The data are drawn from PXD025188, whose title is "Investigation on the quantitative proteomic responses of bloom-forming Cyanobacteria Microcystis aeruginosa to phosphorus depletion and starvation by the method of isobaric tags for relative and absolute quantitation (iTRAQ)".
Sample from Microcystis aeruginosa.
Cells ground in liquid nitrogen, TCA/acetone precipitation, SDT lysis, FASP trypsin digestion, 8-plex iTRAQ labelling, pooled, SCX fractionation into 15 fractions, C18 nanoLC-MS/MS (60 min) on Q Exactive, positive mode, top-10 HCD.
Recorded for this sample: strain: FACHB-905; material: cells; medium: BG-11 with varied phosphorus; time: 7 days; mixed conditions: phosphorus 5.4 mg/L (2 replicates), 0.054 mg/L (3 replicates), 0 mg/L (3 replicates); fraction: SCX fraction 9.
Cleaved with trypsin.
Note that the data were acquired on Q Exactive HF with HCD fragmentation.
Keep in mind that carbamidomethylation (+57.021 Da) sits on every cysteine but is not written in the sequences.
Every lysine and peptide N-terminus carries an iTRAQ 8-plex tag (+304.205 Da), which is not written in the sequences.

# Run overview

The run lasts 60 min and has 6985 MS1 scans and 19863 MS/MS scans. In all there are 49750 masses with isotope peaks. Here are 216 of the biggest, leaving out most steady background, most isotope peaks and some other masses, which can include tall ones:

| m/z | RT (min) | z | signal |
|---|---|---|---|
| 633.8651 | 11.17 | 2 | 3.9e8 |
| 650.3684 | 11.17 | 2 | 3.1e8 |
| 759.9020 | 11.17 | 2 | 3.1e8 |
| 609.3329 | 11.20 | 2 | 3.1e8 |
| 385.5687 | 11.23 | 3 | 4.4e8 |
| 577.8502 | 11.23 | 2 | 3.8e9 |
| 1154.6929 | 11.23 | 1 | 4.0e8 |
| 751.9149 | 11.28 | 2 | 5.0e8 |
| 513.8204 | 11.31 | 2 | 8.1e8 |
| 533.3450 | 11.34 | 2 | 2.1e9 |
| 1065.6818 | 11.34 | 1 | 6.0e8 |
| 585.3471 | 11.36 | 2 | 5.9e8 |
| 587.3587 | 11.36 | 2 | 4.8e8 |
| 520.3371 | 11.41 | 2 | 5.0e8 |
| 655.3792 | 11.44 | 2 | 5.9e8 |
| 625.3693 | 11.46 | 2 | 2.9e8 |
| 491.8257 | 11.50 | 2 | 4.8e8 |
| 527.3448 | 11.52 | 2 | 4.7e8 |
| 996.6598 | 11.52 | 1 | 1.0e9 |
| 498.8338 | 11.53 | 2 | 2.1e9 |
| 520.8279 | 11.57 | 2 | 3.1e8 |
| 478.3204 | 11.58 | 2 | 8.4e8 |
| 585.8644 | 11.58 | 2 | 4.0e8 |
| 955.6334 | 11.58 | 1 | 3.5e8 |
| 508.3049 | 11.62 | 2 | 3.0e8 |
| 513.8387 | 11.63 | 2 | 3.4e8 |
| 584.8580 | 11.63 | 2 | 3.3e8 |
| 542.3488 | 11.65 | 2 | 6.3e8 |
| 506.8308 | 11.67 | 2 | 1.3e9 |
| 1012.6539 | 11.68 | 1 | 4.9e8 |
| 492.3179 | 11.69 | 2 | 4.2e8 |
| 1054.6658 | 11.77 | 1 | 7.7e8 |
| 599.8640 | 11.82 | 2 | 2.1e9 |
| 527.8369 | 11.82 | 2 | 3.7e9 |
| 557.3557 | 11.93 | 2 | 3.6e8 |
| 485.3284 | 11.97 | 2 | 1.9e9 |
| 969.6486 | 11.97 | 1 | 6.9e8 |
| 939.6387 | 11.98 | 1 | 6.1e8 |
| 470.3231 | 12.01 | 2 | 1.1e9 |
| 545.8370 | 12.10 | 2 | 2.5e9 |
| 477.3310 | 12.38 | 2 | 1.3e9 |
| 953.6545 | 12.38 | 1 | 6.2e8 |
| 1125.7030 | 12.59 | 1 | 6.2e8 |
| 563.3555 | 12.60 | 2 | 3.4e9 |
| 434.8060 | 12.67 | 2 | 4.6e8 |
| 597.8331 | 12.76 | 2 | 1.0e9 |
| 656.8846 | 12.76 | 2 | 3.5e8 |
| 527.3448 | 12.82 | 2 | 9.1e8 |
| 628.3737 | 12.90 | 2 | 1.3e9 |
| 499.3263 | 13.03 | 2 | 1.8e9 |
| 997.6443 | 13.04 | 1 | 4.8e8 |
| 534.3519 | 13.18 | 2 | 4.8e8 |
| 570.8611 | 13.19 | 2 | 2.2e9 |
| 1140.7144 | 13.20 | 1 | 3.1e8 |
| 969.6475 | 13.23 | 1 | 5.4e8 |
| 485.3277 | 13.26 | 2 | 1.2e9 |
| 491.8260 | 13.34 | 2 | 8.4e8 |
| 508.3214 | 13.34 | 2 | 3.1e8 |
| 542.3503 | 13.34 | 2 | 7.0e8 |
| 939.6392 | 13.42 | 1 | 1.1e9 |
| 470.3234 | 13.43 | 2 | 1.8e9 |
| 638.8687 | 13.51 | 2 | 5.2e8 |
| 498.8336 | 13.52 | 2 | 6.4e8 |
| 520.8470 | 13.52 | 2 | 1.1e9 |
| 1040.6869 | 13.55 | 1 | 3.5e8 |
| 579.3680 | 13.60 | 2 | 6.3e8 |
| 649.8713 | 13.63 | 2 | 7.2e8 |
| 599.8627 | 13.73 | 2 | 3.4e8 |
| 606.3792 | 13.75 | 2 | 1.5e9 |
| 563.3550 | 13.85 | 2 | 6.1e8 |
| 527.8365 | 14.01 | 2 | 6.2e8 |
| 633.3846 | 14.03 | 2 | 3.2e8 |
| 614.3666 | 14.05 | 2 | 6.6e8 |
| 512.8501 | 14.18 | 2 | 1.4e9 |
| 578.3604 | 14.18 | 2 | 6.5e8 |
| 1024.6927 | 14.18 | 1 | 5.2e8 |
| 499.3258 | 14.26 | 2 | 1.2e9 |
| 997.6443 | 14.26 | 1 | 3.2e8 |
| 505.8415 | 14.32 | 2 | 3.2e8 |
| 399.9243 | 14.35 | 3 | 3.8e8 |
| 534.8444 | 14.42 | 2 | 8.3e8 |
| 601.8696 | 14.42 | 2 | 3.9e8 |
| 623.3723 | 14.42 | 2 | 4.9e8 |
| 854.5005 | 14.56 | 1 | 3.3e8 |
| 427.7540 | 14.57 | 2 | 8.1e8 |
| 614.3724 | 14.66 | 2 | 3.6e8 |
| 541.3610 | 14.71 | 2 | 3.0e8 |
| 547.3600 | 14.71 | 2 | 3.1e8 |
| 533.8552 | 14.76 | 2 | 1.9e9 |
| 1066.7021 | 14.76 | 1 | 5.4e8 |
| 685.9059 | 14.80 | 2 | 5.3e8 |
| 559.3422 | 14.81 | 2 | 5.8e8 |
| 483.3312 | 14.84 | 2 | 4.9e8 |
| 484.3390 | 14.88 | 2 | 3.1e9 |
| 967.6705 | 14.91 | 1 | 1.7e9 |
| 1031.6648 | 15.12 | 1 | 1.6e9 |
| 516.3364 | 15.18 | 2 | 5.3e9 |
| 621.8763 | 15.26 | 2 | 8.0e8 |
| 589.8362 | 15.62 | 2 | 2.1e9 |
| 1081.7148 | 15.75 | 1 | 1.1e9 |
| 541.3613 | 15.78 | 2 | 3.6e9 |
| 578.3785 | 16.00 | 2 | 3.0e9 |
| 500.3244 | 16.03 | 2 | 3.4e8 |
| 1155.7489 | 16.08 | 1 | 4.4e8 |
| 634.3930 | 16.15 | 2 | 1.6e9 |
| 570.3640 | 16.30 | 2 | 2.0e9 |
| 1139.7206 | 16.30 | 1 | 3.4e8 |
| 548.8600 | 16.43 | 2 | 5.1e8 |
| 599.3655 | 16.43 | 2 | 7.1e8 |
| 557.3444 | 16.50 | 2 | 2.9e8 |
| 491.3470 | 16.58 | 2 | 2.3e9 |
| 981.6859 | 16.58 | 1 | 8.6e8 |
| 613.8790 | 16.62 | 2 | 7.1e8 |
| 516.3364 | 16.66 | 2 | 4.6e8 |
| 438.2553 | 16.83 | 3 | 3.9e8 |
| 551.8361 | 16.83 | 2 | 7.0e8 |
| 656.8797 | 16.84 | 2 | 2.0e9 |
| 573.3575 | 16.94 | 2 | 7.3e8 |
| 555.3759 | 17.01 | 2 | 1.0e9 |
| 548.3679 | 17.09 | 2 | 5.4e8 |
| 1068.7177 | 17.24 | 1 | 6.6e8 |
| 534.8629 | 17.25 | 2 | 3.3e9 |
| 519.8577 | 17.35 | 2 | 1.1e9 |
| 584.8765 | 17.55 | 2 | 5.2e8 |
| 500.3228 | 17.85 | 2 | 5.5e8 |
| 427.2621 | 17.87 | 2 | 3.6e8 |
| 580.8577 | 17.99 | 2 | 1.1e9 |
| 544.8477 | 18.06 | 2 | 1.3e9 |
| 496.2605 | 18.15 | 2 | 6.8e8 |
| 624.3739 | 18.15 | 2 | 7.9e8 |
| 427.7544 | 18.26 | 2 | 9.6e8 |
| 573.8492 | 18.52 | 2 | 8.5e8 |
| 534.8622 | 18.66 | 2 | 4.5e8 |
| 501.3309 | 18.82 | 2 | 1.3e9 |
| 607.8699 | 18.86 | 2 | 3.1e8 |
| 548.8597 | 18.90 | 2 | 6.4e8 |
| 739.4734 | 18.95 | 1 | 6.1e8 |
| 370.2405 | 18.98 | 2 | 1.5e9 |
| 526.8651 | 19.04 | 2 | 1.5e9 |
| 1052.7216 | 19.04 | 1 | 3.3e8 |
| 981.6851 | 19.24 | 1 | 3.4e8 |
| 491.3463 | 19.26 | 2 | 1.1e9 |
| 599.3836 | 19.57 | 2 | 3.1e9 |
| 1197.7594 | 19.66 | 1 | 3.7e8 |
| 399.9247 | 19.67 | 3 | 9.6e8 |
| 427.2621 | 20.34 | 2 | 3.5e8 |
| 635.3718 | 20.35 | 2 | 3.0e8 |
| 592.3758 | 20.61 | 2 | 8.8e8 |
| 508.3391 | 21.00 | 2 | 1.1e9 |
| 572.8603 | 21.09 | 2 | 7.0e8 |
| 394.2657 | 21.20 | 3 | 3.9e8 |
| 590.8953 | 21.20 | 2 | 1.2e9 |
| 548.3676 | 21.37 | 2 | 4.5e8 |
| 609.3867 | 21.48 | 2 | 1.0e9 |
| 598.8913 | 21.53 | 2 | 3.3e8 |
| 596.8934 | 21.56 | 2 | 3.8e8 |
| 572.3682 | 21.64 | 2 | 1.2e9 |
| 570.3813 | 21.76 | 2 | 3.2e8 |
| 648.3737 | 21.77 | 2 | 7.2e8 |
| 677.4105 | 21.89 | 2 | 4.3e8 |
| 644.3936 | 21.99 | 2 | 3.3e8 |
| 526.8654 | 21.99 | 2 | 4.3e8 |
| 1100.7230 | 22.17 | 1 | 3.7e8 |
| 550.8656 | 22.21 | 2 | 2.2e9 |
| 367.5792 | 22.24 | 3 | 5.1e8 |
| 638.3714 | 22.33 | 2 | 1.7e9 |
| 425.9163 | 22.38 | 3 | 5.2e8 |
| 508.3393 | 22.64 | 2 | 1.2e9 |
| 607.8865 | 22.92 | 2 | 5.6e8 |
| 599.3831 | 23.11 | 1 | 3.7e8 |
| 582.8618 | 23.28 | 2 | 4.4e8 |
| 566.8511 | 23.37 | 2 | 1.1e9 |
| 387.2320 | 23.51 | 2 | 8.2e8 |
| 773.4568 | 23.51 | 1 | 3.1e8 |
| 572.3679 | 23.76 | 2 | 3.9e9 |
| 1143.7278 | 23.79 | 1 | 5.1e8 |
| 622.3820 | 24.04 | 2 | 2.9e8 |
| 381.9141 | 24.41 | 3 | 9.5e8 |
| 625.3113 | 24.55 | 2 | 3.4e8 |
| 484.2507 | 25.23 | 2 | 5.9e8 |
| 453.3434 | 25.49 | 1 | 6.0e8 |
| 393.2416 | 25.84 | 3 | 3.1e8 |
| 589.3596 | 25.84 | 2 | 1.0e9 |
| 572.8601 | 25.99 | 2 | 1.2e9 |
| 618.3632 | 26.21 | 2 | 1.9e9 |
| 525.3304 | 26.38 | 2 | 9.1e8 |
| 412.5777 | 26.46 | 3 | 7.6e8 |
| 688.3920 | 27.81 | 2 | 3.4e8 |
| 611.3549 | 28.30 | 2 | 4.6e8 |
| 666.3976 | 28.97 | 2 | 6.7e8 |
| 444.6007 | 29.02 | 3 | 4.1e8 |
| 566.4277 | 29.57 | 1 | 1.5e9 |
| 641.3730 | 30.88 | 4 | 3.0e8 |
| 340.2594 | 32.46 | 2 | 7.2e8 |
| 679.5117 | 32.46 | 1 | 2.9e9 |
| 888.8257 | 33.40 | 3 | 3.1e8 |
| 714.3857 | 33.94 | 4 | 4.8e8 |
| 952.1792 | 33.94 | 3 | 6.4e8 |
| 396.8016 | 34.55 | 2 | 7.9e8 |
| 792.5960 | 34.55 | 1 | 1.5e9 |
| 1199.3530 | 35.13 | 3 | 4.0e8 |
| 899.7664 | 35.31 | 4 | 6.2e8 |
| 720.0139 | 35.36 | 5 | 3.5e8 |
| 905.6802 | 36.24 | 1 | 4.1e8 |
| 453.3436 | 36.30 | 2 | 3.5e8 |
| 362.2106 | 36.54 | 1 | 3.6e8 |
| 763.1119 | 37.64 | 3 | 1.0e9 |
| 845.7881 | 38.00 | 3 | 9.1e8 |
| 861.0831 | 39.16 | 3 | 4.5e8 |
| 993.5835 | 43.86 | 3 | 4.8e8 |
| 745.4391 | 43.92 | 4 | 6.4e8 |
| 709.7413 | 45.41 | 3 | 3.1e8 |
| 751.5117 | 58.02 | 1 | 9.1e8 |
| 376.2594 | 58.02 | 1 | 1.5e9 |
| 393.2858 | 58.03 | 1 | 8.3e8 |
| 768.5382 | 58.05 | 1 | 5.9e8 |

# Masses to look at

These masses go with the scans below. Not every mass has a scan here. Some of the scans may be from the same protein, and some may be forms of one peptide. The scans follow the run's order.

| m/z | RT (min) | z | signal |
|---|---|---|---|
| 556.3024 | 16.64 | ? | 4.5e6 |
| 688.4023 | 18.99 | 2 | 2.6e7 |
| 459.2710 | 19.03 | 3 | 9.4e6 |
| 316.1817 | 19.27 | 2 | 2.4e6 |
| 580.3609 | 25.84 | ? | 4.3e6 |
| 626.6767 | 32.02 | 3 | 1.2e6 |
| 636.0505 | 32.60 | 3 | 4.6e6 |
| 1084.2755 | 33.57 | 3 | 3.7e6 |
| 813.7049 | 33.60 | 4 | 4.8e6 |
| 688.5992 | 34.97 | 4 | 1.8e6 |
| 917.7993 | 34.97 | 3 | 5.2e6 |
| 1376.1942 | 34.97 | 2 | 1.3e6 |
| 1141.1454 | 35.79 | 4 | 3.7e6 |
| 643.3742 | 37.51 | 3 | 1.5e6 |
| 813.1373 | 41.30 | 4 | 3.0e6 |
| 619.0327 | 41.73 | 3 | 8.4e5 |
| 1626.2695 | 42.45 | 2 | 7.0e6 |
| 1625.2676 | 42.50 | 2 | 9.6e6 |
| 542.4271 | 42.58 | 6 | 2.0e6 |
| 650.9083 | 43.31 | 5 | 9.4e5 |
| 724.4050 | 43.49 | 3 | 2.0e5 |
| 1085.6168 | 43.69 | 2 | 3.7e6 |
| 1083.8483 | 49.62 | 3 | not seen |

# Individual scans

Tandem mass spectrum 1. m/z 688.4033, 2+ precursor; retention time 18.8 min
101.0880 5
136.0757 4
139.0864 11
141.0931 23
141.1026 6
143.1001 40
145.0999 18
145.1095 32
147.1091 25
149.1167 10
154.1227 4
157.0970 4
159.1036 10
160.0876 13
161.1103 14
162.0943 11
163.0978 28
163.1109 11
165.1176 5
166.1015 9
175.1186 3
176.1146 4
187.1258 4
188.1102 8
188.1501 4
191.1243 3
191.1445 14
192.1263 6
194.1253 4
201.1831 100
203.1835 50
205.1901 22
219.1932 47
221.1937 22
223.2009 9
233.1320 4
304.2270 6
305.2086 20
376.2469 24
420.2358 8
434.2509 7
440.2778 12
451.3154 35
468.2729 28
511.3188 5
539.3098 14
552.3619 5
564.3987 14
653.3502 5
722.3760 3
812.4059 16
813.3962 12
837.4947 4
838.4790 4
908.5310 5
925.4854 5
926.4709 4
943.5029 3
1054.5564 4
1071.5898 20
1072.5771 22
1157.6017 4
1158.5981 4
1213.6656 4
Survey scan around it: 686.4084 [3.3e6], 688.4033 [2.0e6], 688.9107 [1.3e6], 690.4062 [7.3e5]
Plausible peptides: {"YAGTDIK": "80%"}
Source protein: Co-chaperonin GroES (groES, B0JUI1), if the peptide is right
Identified fragments: 451.3154 y1; 468.2729 b1; 305.2086 intact tag; 812.4059 b5; 539.3098 b2; 564.3987 y2; 440.2778 a1; 511.3188 a2; 925.4854 b6; 908.5310 y6; 136.0757 imm. Y; 837.4947 y5

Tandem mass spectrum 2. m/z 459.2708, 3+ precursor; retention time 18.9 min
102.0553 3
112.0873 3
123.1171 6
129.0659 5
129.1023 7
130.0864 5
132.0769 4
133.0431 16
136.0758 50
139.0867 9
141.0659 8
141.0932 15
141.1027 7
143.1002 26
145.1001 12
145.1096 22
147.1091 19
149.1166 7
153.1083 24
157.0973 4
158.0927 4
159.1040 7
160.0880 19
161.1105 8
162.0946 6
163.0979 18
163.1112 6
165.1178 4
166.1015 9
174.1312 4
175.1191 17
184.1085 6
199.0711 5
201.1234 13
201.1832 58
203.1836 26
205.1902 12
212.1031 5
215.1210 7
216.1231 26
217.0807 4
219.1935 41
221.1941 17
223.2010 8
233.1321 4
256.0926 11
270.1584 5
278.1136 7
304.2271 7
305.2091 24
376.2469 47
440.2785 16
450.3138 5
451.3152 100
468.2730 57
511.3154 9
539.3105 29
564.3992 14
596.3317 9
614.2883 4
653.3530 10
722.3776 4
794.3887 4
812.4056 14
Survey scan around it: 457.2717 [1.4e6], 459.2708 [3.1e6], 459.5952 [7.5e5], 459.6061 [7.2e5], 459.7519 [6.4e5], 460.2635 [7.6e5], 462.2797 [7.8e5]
Plausible peptides: {"YAGTDIK": "95%"}
Source protein: Co-chaperonin GroES (groES, B0JUI1)
Identified fragments: 451.3152 y1; 468.2730 b1; 136.0758 imm. Y; 539.3105 b2; 305.2091 intact tag; 440.2785 a1; 564.3992 y2; 812.4056 b5; 511.3154 a2; 596.3317 b3; 794.3887 b5-H2O

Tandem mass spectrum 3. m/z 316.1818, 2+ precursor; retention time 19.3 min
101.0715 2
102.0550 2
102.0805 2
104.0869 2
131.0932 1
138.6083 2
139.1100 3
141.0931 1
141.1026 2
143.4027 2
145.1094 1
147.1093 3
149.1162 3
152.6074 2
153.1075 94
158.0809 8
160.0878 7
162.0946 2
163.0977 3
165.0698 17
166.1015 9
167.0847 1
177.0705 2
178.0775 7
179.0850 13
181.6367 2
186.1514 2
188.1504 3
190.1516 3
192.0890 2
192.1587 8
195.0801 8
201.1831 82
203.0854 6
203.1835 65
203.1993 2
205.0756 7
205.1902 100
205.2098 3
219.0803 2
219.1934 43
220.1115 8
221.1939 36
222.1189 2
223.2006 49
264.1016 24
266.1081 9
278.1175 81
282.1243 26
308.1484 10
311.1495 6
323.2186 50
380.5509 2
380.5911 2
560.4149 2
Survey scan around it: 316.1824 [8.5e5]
Plausible peptides: no confident match

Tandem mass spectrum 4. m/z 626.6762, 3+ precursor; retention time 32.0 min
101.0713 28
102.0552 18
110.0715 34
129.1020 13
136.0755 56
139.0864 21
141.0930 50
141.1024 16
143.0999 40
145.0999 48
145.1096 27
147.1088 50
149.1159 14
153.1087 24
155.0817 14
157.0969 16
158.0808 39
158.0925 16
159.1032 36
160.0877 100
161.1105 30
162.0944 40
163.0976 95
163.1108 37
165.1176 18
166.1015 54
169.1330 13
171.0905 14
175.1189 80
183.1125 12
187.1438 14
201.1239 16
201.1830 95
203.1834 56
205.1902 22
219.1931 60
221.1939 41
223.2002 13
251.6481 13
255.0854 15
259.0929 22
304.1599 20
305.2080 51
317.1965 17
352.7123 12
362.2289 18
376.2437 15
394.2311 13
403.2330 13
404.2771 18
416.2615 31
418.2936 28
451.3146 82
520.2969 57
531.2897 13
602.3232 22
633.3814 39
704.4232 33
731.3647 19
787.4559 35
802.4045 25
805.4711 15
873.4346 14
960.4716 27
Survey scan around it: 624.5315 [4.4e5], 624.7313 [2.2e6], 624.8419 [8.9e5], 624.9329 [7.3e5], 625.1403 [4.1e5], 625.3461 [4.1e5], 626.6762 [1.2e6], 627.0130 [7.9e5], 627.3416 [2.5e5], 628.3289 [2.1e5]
Plausible peptides: {"SQIATLSAAEADLQR": "99%"}
Source protein: Putative HlyD family secretion protein (MAE_40900, B0JR43)
Identified fragments: 175.1189 y1; 520.2969 b2; 633.3814 b3; 787.4559 b5-H2O; 704.4232 b4; 416.2615 y3; 101.0713 imm. Q; 960.4716 y9; 802.4045 y7; 602.3232 y5; 731.3647 y6; 102.0552 imm. E; 158.0925 y1-NH3; 805.4711 b5; 873.4346 y8; 531.2897 y4

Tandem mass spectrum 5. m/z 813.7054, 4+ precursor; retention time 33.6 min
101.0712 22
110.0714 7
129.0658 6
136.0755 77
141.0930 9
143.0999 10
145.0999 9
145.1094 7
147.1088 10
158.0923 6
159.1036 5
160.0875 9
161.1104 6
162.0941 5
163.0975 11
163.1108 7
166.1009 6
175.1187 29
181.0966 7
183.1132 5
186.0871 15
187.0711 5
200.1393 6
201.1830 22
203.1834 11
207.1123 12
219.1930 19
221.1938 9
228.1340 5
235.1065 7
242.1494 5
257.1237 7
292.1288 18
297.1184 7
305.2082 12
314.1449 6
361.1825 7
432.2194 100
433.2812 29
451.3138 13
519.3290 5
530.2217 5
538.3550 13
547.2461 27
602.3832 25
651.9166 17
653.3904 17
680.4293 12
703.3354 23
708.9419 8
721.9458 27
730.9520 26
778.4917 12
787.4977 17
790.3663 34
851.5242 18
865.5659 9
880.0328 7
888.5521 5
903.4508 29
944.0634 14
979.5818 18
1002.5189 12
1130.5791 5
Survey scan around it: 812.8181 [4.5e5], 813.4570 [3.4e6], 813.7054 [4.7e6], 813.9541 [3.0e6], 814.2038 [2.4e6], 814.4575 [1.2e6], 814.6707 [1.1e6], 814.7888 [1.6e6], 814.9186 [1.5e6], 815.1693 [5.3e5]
Plausible peptides: {"QKPIQVGTIQGQAYQVISGVN(+0.98)AGER selected as M+1": "90%"}
Source protein: Putative HlyD family secretion protein (MAE_40900, B0JR43)
Identified fragments: 432.2194 y4; 136.0755 imm. Y; 790.3663 y8; 903.4508 y9; 175.1187 y1; 547.2461 y5; 721.9458 b8-H2O++; 730.9520 b8++; 602.3832 b5++; 703.3354 y7; 101.0712 imm. Q; 979.5818 b13++; 292.1288 int YQ; 851.5242 b10++; 787.4977 b9++; 651.9166 b6++; 186.0871 int QG; 944.0634 b12++; 538.3550 b4++; 778.4917 b9-H2O++; 680.4293 b7++; 207.1123 int AY-CO; 1002.5189 y10; 865.5659 b2; 880.0328 b11++; 361.1825 y3; 181.0966 y3++; 235.1065 int AY; 257.1237 int GQA; 129.0658 int AG; 200.1393 int QV-CO; 158.0923 y1-NH3; 314.1449 int QGQ; 228.1340 int QV; 242.1494 int IQ; 187.0711 int N(+0.98)A; 530.2217 y5-NH3; 1130.5791 y11

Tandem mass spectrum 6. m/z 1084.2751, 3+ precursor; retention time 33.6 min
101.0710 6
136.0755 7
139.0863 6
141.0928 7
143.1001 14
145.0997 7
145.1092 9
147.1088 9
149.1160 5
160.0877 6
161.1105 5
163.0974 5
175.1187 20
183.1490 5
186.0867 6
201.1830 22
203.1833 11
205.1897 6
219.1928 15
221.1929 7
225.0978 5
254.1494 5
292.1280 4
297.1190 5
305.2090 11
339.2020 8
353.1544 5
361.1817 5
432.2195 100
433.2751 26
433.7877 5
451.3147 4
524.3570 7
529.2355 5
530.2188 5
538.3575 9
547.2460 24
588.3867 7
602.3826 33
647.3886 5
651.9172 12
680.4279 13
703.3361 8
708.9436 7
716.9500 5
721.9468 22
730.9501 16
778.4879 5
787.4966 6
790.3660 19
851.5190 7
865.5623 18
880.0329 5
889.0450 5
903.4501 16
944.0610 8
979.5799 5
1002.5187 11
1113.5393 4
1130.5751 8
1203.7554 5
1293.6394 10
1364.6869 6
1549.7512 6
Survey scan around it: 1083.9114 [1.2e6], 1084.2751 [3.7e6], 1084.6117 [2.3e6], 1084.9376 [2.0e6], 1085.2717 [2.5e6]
Plausible peptides: {"QKPIQVGTIQGQAYQVISGVN(+0.98)AGER": "99%"}
Source protein: Putative HlyD family secretion protein (MAE_40900, B0JR43)
Identified fragments: 432.2195 y4; 602.3826 b5++; 433.2751 b1; 547.2460 y5; 721.9468 b8-H2O++; 175.1187 y1; 790.3660 y8; 865.5623 b2; 903.4501 y9; 730.9501 b8++; 680.4279 b7++; 651.9172 b6++; 1002.5187 y10; 305.2090 intact tag; 1293.6394 y12; 538.3575 b4++; 1130.5751 y11; 703.3361 y7; 944.0610 b12++; 339.2020 int PIQ; 851.5190 b10++; 136.0755 imm. Y; 186.0867 int QG; 1549.7512 y15; 1364.6869 y13; 787.4966 b9++; 101.0710 imm. Q; 778.4879 b9-H2O++; 979.5799 b13++; 361.1817 y3; 530.2188 y5-NH3; 1203.7554 b5; 529.2355 y5-H2O; 880.0329 b11++; 292.1280 int YQ; 1113.5393 y11-NH3

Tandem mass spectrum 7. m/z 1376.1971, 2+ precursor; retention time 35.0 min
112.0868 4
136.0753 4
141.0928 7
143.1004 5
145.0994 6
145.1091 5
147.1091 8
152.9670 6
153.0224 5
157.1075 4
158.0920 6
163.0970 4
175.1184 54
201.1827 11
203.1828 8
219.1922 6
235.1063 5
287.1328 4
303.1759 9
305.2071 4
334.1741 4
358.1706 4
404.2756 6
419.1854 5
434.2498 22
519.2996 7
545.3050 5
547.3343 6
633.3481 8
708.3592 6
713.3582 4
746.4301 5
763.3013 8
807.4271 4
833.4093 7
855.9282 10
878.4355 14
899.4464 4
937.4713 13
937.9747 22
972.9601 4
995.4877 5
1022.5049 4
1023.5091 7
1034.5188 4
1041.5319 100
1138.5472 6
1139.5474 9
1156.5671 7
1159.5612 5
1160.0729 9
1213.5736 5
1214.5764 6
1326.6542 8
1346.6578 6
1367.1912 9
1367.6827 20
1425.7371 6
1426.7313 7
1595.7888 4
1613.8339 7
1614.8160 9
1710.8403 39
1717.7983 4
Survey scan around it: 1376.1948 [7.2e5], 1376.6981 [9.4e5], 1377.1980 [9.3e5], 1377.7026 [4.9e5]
Plausible peptides: {"ELSEDRYEVIGN(+0.98)SFVYAVAER": "99%"}
Source protein: Rho termination factor-like N-terminal domain-containing protein (MAE_42910, B0JSF5)
Identified fragments: 1041.5319 y9; 175.1184 y1; 1710.8403 b12; 434.2498 b1; 937.9747 y16++ isotope; 1367.6827 parent-NH3++; 878.4355 b5; 937.4713 y16++; 855.9282 b12++; 1139.5474 b17++; 1367.1912 parent-H2O++; 1160.0729 y20++ isotope; 1326.6542 b8; 1156.5671 y10; 1426.7313 b9 isotope; 1023.5091 y9-H2O; 547.3343 b2; 1425.7371 b9; 1214.5764 y11 isotope; 1138.5472 y10-H2O; 708.3592 y6; 158.0920 y1-NH3; 1159.5612 y20++; 1213.5736 y11; 235.1063 int SF; 545.3050 y5; 358.1706 y3-NH3; 334.1741 int SFV; 136.0753 imm. Y; 1022.5049 b15++; 899.4464 b13++; 157.1075 y1-H2O; 1717.7983 y15; 972.9601 b14++; 112.0868 imm. R-NH3; 287.1328 y2-NH3; 807.4271 y7; 1034.5188 b6; 713.3582 y13++; 1595.7888 b11

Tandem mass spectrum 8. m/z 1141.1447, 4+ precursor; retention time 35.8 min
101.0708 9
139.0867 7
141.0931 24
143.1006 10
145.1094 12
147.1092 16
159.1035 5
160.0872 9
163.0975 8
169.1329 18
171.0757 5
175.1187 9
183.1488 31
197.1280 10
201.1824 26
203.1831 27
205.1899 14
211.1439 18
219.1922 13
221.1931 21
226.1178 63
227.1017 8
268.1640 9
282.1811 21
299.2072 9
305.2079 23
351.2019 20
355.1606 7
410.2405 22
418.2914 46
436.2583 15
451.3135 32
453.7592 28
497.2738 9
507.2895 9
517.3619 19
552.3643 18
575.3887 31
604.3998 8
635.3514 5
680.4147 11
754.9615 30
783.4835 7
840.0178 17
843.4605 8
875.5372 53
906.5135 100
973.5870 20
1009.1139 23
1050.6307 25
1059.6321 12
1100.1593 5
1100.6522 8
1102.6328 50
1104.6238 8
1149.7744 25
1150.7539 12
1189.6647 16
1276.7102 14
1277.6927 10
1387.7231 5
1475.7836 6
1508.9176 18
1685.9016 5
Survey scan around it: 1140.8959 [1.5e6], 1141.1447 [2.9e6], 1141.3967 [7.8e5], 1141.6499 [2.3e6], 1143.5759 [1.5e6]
Plausible peptides: {"IVSIKPFN(+0.98)GIAPVATVSSASTPQPIAQSSPVPEQTK selected as M+1": "80%", "IVSIKPFN(+0.98)GIAPVATVSSASTPQ(+0.98)PIAQSSPVPEQTK": "5%"}
Source protein: Ferredoxin--NADP reductase (petH, B0JT35)
Identified fragments, assuming the first: 906.5135 y5; 226.1178 int PQ; 875.5372 b11++; 1102.6328 y7; 418.2914 b1; 451.3135 y1; 575.3887 b5++; 183.1488 int PI-CO; 754.9615 b8++; 453.7592 y5++; 1149.7744 b5; 1050.6307 b15-H2O++; 305.2079 intact tag; 1009.1139 b14++; 282.1811 int IAP; 973.5870 b13++; 517.3619 b2; 211.1439 int PI; 552.3643 y2; 169.1329 int PV-CO; 1508.9176 b8; 840.0178 b10++; 1189.6647 y8; 1276.7102 y9; 1059.6321 b15++; 680.4147 y3; 197.1280 int PV; 507.2895 int PQPIA; 268.1640 int APV; 101.0708 imm. Q; 1100.6522 b16-NH3++; 227.1017 int PE; 843.4605 y13++; 604.3998 b3; 355.1606 int PEQ; 783.4835 b9++; 1475.7836 y11; 1387.7231 y10-NH3; 1100.1593 b16-H2O++; 1685.9016 y13

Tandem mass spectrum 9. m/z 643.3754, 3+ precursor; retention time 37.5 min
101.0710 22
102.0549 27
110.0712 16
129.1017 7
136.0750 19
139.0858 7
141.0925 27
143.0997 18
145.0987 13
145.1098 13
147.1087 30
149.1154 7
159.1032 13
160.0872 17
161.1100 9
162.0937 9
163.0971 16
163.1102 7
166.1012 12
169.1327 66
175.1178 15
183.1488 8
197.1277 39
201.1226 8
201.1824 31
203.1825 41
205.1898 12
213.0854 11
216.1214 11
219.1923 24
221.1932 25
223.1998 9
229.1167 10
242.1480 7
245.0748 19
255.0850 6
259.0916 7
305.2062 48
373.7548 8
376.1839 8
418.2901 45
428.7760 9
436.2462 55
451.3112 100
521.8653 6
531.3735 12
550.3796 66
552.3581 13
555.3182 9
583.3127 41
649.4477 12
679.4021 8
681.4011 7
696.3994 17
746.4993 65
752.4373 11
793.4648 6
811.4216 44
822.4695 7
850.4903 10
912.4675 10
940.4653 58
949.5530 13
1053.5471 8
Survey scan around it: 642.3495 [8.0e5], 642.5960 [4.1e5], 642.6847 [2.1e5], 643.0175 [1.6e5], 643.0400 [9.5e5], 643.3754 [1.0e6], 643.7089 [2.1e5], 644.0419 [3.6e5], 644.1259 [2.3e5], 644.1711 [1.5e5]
Plausible peptides: {"MFLDELQPVVK selected as M+1": "95%"}
Source protein: Uncharacterized protein (MAE_06600, B0JPH1)
Identified fragments: 451.3112 y1; 550.3796 y2; 746.4993 y4; 940.4653 b5; 436.2462 b1; 811.4216 b4; 583.3127 b2; 102.0549 imm. E; 101.0710 imm. Q; 696.3994 b3; 649.4477 y3; 912.4675 a5; 555.3182 a2; 373.7548 y4++; 376.1839 int FLD; 1053.5471 b6

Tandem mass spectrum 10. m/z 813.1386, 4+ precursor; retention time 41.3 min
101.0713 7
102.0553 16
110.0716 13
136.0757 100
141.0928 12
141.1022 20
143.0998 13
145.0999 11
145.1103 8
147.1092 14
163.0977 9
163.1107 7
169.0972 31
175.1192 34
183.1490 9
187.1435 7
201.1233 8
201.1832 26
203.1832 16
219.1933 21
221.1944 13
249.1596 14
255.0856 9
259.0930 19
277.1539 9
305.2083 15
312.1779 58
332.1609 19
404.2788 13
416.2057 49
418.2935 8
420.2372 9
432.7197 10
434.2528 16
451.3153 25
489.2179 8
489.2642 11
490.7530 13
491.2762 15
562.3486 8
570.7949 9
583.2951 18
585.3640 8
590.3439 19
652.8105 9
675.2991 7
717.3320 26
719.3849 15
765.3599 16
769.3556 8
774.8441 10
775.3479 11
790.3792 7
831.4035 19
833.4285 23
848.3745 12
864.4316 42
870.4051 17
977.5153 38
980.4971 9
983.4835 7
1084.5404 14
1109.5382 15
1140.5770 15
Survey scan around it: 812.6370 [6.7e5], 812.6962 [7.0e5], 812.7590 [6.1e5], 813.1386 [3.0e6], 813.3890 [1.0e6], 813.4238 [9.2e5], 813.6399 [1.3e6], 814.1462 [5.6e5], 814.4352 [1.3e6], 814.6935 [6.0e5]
Plausible peptides: {"EGVENFEPAYLFDEGSTIDWRPCGR selected as M+1": "99%"}
Source protein: phosphoribulokinase (prk, B0JPU3)
Identified fragments: 136.0757 imm. Y; 416.2057 y6++; 175.1192 y1; 717.3320 y12++; 833.4285 b5; 590.3439 b3; 831.4035 y6; 332.1609 int PAY; 102.0553 imm. E; 434.2528 b1; 719.3849 b4; 1109.5382 b7; 491.2762 b2; 848.3745 y14++; 775.3479 y13++ isotope; 774.8441 y13++; 652.8105 y11++; 980.4971 b6; 562.3486 a3; 489.2179 y4

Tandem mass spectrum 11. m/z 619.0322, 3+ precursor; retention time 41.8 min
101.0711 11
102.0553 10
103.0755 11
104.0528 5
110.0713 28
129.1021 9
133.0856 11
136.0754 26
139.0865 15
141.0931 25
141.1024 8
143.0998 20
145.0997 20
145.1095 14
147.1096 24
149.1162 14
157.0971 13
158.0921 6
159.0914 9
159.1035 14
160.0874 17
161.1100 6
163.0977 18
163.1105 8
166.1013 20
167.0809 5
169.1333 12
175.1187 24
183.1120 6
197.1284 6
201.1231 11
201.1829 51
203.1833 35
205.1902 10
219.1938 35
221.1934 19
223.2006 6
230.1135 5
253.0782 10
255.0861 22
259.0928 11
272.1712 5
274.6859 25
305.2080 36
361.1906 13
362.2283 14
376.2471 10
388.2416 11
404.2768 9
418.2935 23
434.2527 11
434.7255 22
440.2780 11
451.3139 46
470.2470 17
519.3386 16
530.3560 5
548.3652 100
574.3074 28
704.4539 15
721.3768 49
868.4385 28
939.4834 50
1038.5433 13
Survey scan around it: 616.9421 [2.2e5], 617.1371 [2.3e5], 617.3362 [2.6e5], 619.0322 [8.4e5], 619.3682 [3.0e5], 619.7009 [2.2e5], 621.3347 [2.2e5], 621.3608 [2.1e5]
Plausible peptides: {"GPDFFAVLGVPK": "99%"}
Source protein: Putative restriction endonuclease domain-containing protein (MAE_32780, B0JLS6)
Identified fragments: 548.3652 y2; 939.4834 b6; 721.3768 b4; 451.3139 y1; 305.2080 intact tag; 574.3074 b3; 868.4385 b5; 274.6859 y2++; 704.4539 y4; 362.2283 b1; 1038.5433 b7; 530.3560 y2-H2O

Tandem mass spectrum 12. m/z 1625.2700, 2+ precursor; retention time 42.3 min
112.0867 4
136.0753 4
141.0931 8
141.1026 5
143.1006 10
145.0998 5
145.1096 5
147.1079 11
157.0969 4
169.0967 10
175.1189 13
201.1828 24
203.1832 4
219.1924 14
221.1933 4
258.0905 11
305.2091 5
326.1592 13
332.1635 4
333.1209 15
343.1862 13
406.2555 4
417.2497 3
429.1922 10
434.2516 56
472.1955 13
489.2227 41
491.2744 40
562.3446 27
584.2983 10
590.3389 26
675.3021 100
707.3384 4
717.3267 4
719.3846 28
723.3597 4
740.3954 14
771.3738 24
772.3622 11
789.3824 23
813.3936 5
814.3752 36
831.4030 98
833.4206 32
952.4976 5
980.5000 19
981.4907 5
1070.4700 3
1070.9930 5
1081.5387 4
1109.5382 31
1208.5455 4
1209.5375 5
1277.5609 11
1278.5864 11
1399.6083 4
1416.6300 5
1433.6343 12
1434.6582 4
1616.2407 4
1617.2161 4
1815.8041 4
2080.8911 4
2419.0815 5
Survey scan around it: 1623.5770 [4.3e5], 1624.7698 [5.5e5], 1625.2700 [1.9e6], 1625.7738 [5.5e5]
Plausible peptides: {"EGVENFEPAYLFDEGSTIDWRPCGR selected as M+1": "90%"}
Source protein: phosphoribulokinase (prk, B0JPU3)
Identified fragments: 831.4030 y6; 434.2516 b1; 489.2227 y4; 491.2744 b2; 814.3752 y6-NH3; 833.4206 b5; 1109.5382 b7; 719.3846 b4; 562.3446 a3; 590.3389 b3; 980.5000 b6; 472.1955 y4-NH3; 175.1189 y1; 343.1862 int WR; 1433.6343 y12; 258.0905 int PC; 169.0967 int PA; 952.4976 a6; 141.1026 int PA-CO; 305.2091 intact tag; 1416.6300 y12-NH3; 112.0867 imm. R-NH3; 1081.5387 a7; 1616.2407 parent-NH3++; 717.3267 y12++; 157.0969 int GV; 1399.6083 y24-NH3++; 1208.5455 y20++; 707.3384 int PAYLFD; 136.0753 imm. Y; 406.2555 a1

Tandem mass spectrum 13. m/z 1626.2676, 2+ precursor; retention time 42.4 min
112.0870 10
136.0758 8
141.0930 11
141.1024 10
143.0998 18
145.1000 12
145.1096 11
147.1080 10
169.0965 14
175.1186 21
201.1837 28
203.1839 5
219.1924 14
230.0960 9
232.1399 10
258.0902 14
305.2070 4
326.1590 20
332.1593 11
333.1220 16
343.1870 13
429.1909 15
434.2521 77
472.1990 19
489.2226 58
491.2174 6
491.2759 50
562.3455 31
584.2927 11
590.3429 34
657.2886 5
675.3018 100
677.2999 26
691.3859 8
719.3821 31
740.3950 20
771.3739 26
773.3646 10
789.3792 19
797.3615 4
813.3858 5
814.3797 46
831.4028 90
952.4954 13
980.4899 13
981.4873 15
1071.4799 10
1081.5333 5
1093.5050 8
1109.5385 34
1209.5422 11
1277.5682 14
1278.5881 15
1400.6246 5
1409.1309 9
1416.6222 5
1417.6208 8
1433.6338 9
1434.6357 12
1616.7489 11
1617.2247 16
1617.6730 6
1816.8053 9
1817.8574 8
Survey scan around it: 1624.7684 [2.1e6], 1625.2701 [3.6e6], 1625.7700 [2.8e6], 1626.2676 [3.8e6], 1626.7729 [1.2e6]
Plausible peptides: {"EGVENFEPAYLFDEGSTIDWRPCGR selected as M+3": "90%"}
Source protein: phosphoribulokinase (prk, B0JPU3)
Identified fragments: 831.4028 y6; 434.2521 b1; 489.2226 y4; 491.2759 b2; 814.3797 y6-NH3; 1109.5385 b7; 590.3429 b3; 562.3455 a3; 719.3821 b4; 175.1186 y1; 472.1990 y4-NH3; 981.4873 b6 isotope; 169.0965 int PA; 258.0902 int PC; 980.4899 b6; 343.1870 int WR; 952.4954 a6; 332.1593 int PAY; 141.1024 int PA-CO; 232.1399 y2; 112.0870 imm. R-NH3; 230.0960 int PC-CO; 136.0758 imm. Y; 691.3859 a4; 1417.6208 y12-NH3 isotope; 1416.6222 y12-NH3

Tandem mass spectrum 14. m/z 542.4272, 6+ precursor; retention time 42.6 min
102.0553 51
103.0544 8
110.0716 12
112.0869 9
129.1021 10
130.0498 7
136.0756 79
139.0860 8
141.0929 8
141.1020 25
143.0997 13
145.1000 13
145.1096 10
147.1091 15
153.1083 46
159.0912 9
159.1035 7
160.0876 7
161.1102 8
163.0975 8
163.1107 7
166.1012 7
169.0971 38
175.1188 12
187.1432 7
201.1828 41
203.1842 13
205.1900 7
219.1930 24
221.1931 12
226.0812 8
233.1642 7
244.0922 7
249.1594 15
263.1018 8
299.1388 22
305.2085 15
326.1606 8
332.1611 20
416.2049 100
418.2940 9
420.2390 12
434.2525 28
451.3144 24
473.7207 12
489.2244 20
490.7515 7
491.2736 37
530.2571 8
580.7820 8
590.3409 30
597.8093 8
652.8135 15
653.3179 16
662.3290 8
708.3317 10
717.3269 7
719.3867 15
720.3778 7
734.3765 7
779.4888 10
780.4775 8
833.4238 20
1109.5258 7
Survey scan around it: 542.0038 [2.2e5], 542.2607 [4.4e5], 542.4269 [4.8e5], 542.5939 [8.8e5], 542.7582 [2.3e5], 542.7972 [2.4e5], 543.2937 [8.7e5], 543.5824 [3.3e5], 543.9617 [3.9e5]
Plausible peptides: {"EGVENFEPAYLFDEGSTIDWRPCGR selected as M+1": "99%"}
Source protein: phosphoribulokinase (prk, B0JPU3)
Identified fragments: 416.2049 y6++; 136.0756 imm. Y; 102.0553 imm. E; 491.2736 b2; 590.3409 b3; 434.2525 b1; 489.2244 y4; 833.4238 b5; 332.1611 int PAY; 653.3179 y11++ isotope; 719.3867 b4; 305.2085 intact tag; 652.8135 y11++; 175.1188 y1; 473.7207 y7++; 708.3317 y12-H2O++; 159.0912 imm. W; 112.0869 imm. R-NH3; 530.2571 y8++; 580.7820 y9++; 1109.5258 b7; 717.3269 y12++

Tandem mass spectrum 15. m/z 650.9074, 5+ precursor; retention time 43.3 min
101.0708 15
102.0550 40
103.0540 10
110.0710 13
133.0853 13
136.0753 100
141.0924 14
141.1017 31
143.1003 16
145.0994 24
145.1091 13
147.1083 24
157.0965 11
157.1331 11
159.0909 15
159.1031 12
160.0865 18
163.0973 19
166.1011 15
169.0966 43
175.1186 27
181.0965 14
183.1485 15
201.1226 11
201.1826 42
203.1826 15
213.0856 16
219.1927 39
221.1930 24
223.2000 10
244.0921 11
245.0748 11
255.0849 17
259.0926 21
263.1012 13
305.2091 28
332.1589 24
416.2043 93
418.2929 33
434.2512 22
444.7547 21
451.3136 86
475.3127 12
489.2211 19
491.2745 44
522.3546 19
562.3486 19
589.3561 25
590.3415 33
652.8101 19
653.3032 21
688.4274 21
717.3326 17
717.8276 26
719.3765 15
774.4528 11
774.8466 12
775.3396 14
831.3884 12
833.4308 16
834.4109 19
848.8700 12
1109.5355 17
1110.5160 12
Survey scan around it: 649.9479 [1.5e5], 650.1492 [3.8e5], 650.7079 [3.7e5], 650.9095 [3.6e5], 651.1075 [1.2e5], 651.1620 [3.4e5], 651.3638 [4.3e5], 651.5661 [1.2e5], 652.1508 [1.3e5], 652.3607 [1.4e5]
Plausible peptides: {"EGVEN(+0.98)FEPAYLFDEGSTIDWRPCGR selected as M+1": "55%", "EGVENFEPAYLFDEGSTIDWRPCGR selected as M+2": "35%"}
Source protein: phosphoribulokinase (prk, B0JPU3)
Identified fragments, assuming the first: 136.0753 imm. Y; 416.2043 y6++; 491.2745 b2; 102.0550 imm. E; 590.3415 b3; 305.2091 intact tag; 175.1186 y1; 332.1589 int PAY; 434.2512 b1; 489.2211 y4; 652.8101 y11++; 562.3486 a3; 834.4109 b5; 717.3326 y12++; 159.0909 imm. W; 719.3765 b4; 831.3884 y6; 1110.5160 b7; 774.8466 y13++

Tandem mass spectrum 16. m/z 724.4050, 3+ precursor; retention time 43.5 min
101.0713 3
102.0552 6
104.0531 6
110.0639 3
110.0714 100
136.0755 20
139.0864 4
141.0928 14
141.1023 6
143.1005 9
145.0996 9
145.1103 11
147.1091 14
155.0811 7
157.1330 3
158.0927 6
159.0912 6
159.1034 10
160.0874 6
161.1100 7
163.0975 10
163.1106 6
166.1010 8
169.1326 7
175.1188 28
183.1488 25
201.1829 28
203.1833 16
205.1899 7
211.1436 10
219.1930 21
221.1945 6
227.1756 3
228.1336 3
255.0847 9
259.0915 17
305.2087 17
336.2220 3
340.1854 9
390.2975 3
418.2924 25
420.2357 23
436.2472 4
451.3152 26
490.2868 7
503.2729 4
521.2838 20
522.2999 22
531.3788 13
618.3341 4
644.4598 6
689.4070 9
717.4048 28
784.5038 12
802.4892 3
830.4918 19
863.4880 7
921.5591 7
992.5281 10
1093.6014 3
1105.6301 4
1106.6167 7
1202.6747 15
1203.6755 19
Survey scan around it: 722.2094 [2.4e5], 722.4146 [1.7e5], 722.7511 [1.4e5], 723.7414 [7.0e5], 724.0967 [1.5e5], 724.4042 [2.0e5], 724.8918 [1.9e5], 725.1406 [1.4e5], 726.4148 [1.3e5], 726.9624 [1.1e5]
Plausible peptides: {"DTPVIHPIELLDYAIR selected as M+2": "90%"}
Source protein: Glycolate oxidase iron-sulfur subunit (glcF, B0JTF0)
Identified fragments: 110.0714 imm. H; 717.4048 b4; 175.1188 y1; 420.2357 b1; 522.2999 y4; 521.2838 b2; 136.0755 imm. Y; 1203.6755 y10 isotope; 830.4918 b5; 305.2087 intact tag; 1202.6747 y10; 992.5281 y8; 689.4070 a4; 340.1854 int PIE; 863.4880 y7; 102.0552 imm. E; 158.0927 y1-NH3; 618.3341 b3; 503.2729 b2-H2O; 1105.6301 y9; 802.4892 a5

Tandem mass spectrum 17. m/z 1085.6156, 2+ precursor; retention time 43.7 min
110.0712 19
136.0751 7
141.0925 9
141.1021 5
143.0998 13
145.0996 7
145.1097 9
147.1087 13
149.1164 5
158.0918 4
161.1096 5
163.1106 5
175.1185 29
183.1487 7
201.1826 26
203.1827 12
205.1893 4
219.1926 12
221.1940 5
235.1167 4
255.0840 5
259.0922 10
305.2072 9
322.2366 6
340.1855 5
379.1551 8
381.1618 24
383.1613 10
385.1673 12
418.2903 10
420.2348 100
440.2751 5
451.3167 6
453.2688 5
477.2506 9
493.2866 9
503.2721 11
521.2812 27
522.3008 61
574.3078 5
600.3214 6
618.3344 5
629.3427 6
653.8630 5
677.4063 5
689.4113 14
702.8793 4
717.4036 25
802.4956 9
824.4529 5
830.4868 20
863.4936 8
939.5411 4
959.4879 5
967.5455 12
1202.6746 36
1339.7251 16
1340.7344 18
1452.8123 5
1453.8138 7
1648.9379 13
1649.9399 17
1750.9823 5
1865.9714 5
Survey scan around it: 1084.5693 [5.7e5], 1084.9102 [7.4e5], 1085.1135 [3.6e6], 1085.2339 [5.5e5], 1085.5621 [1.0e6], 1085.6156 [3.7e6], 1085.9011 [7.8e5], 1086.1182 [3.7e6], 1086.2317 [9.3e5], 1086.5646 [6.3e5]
Plausible peptides: {"DTPVIHPIELLDYAIR selected as M+1": "99%"}
Source protein: Glycolate oxidase iron-sulfur subunit (glcF, B0JTF0)
Identified fragments: 420.2348 b1; 522.3008 y4; 1202.6746 y10; 175.1185 y1; 521.2812 b2; 717.4036 b4; 830.4868 b5; 110.0712 imm. H; 1340.7344 y11 isotope; 1649.9399 y14 isotope; 1339.7251 y11; 689.4113 a4; 1648.9379 y14; 967.5455 b6; 503.2721 b2-H2O; 802.4956 a5; 493.2866 a2; 863.4936 y7; 1453.8138 y12 isotope; 136.0751 imm. Y; 600.3214 b3-H2O; 1452.8123 y12; 824.4529 b12++; 618.3344 b3; 340.1855 int PIE; 653.8630 b9++; 453.2688 int PIEL; 158.0918 y1-NH3; 235.1167 int HP

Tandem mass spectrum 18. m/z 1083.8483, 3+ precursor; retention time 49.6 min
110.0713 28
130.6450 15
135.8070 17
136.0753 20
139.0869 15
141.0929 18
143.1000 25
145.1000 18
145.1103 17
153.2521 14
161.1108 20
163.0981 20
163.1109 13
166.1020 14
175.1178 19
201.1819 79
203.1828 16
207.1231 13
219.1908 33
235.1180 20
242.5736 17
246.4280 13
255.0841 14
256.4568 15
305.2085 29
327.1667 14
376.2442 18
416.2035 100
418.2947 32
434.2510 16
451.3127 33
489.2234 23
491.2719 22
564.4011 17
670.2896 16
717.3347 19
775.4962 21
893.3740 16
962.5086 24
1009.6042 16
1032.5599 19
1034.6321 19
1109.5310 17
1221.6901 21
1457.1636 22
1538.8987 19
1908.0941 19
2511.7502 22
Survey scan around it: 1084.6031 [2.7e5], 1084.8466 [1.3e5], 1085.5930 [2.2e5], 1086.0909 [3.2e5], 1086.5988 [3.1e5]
Plausible peptides: {"EGVENFEPAYLFDEGSTIDWRPCGR selected as M+1": "90%"}
Source protein: phosphoribulokinase (prk, B0JPU3)
Identified fragments: 416.2035 y6++; 305.2085 intact tag; 489.2234 y4; 491.2719 b2; 136.0753 imm. Y; 717.3347 y12++; 175.1178 y1; 1109.5310 b7; 434.2510 b1

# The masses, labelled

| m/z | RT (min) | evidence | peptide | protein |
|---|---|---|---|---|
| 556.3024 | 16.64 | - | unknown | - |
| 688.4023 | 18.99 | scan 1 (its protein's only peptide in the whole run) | YAGTDIK (uncertain) | groES, if the peptide is right (rests on one peptide) |
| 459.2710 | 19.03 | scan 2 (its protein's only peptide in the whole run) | YAGTDIK | groES (rests on one peptide) |
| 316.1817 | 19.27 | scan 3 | unknown | - |
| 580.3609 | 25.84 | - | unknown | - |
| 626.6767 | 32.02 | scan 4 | SQIATLSAAEADLQR | Putative HlyD family secretion protein (B0JR43) |
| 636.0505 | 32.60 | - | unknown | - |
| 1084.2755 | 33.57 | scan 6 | QKPIQVGTIQGQAYQVISGVN(+0.98)AGER | Putative HlyD family secretion protein (B0JR43) |
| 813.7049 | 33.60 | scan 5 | QKPIQVGTIQGQAYQVISGVN(+0.98)AGER selected as M+1 | Putative HlyD family secretion protein (B0JR43) |
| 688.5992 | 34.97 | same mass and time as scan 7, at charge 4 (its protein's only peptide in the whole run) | ELSEDRYEVIGN(+0.98)SFVYAVAER | Rho termination factor-like N-terminal domain-containing protein (B0JSF5) (rests on one peptide) |
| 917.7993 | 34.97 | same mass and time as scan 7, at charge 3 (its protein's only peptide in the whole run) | ELSEDRYEVIGN(+0.98)SFVYAVAER | Rho termination factor-like N-terminal domain-containing protein (B0JSF5) (rests on one peptide) |
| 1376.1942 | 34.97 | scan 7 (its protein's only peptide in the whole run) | ELSEDRYEVIGN(+0.98)SFVYAVAER | Rho termination factor-like N-terminal domain-containing protein (B0JSF5) (rests on one peptide) |
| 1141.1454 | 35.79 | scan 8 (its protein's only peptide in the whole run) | IVSIKPFN(+0.98)GIAPVATVSSASTPQPIAQSSPVPEQTK selected as M+1 (uncertain) | petH (rests on one peptide) |
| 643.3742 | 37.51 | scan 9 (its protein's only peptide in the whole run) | MFLDELQPVVK selected as M+1 | Uncharacterized protein (B0JPH1) (rests on one peptide) |
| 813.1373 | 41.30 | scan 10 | EGVENFEPAYLFDEGSTIDWRPCGR selected as M+1 | prk |
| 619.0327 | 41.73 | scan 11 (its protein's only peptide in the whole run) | GPDFFAVLGVPK | Putative restriction endonuclease domain-containing protein (B0JLS6) (rests on one peptide) |
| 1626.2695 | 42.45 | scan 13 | EGVENFEPAYLFDEGSTIDWRPCGR selected as M+3 | prk |
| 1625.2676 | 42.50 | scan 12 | EGVENFEPAYLFDEGSTIDWRPCGR selected as M+1 | prk |
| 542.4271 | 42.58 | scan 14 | EGVENFEPAYLFDEGSTIDWRPCGR selected as M+1 | prk |
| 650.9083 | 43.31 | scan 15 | EGVEN(+0.98)FEPAYLFDEGSTIDWRPCGR selected as M+1 (uncertain) | prk |
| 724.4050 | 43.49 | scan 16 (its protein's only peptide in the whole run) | DTPVIHPIELLDYAIR selected as M+2 | glcF (rests on one peptide) |
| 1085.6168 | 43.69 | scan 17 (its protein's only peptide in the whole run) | DTPVIHPIELLDYAIR selected as M+1 | glcF (rests on one peptide) |
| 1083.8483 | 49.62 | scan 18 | EGVENFEPAYLFDEGSTIDWRPCGR selected as M+1 | prk |

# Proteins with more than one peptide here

- Scans 4, 5 and 6: 2 peptides of Putative HlyD family secretion protein (MAE_40900, B0JR43). These scans cover residues 156-170 and 441-465 of its 485 residues.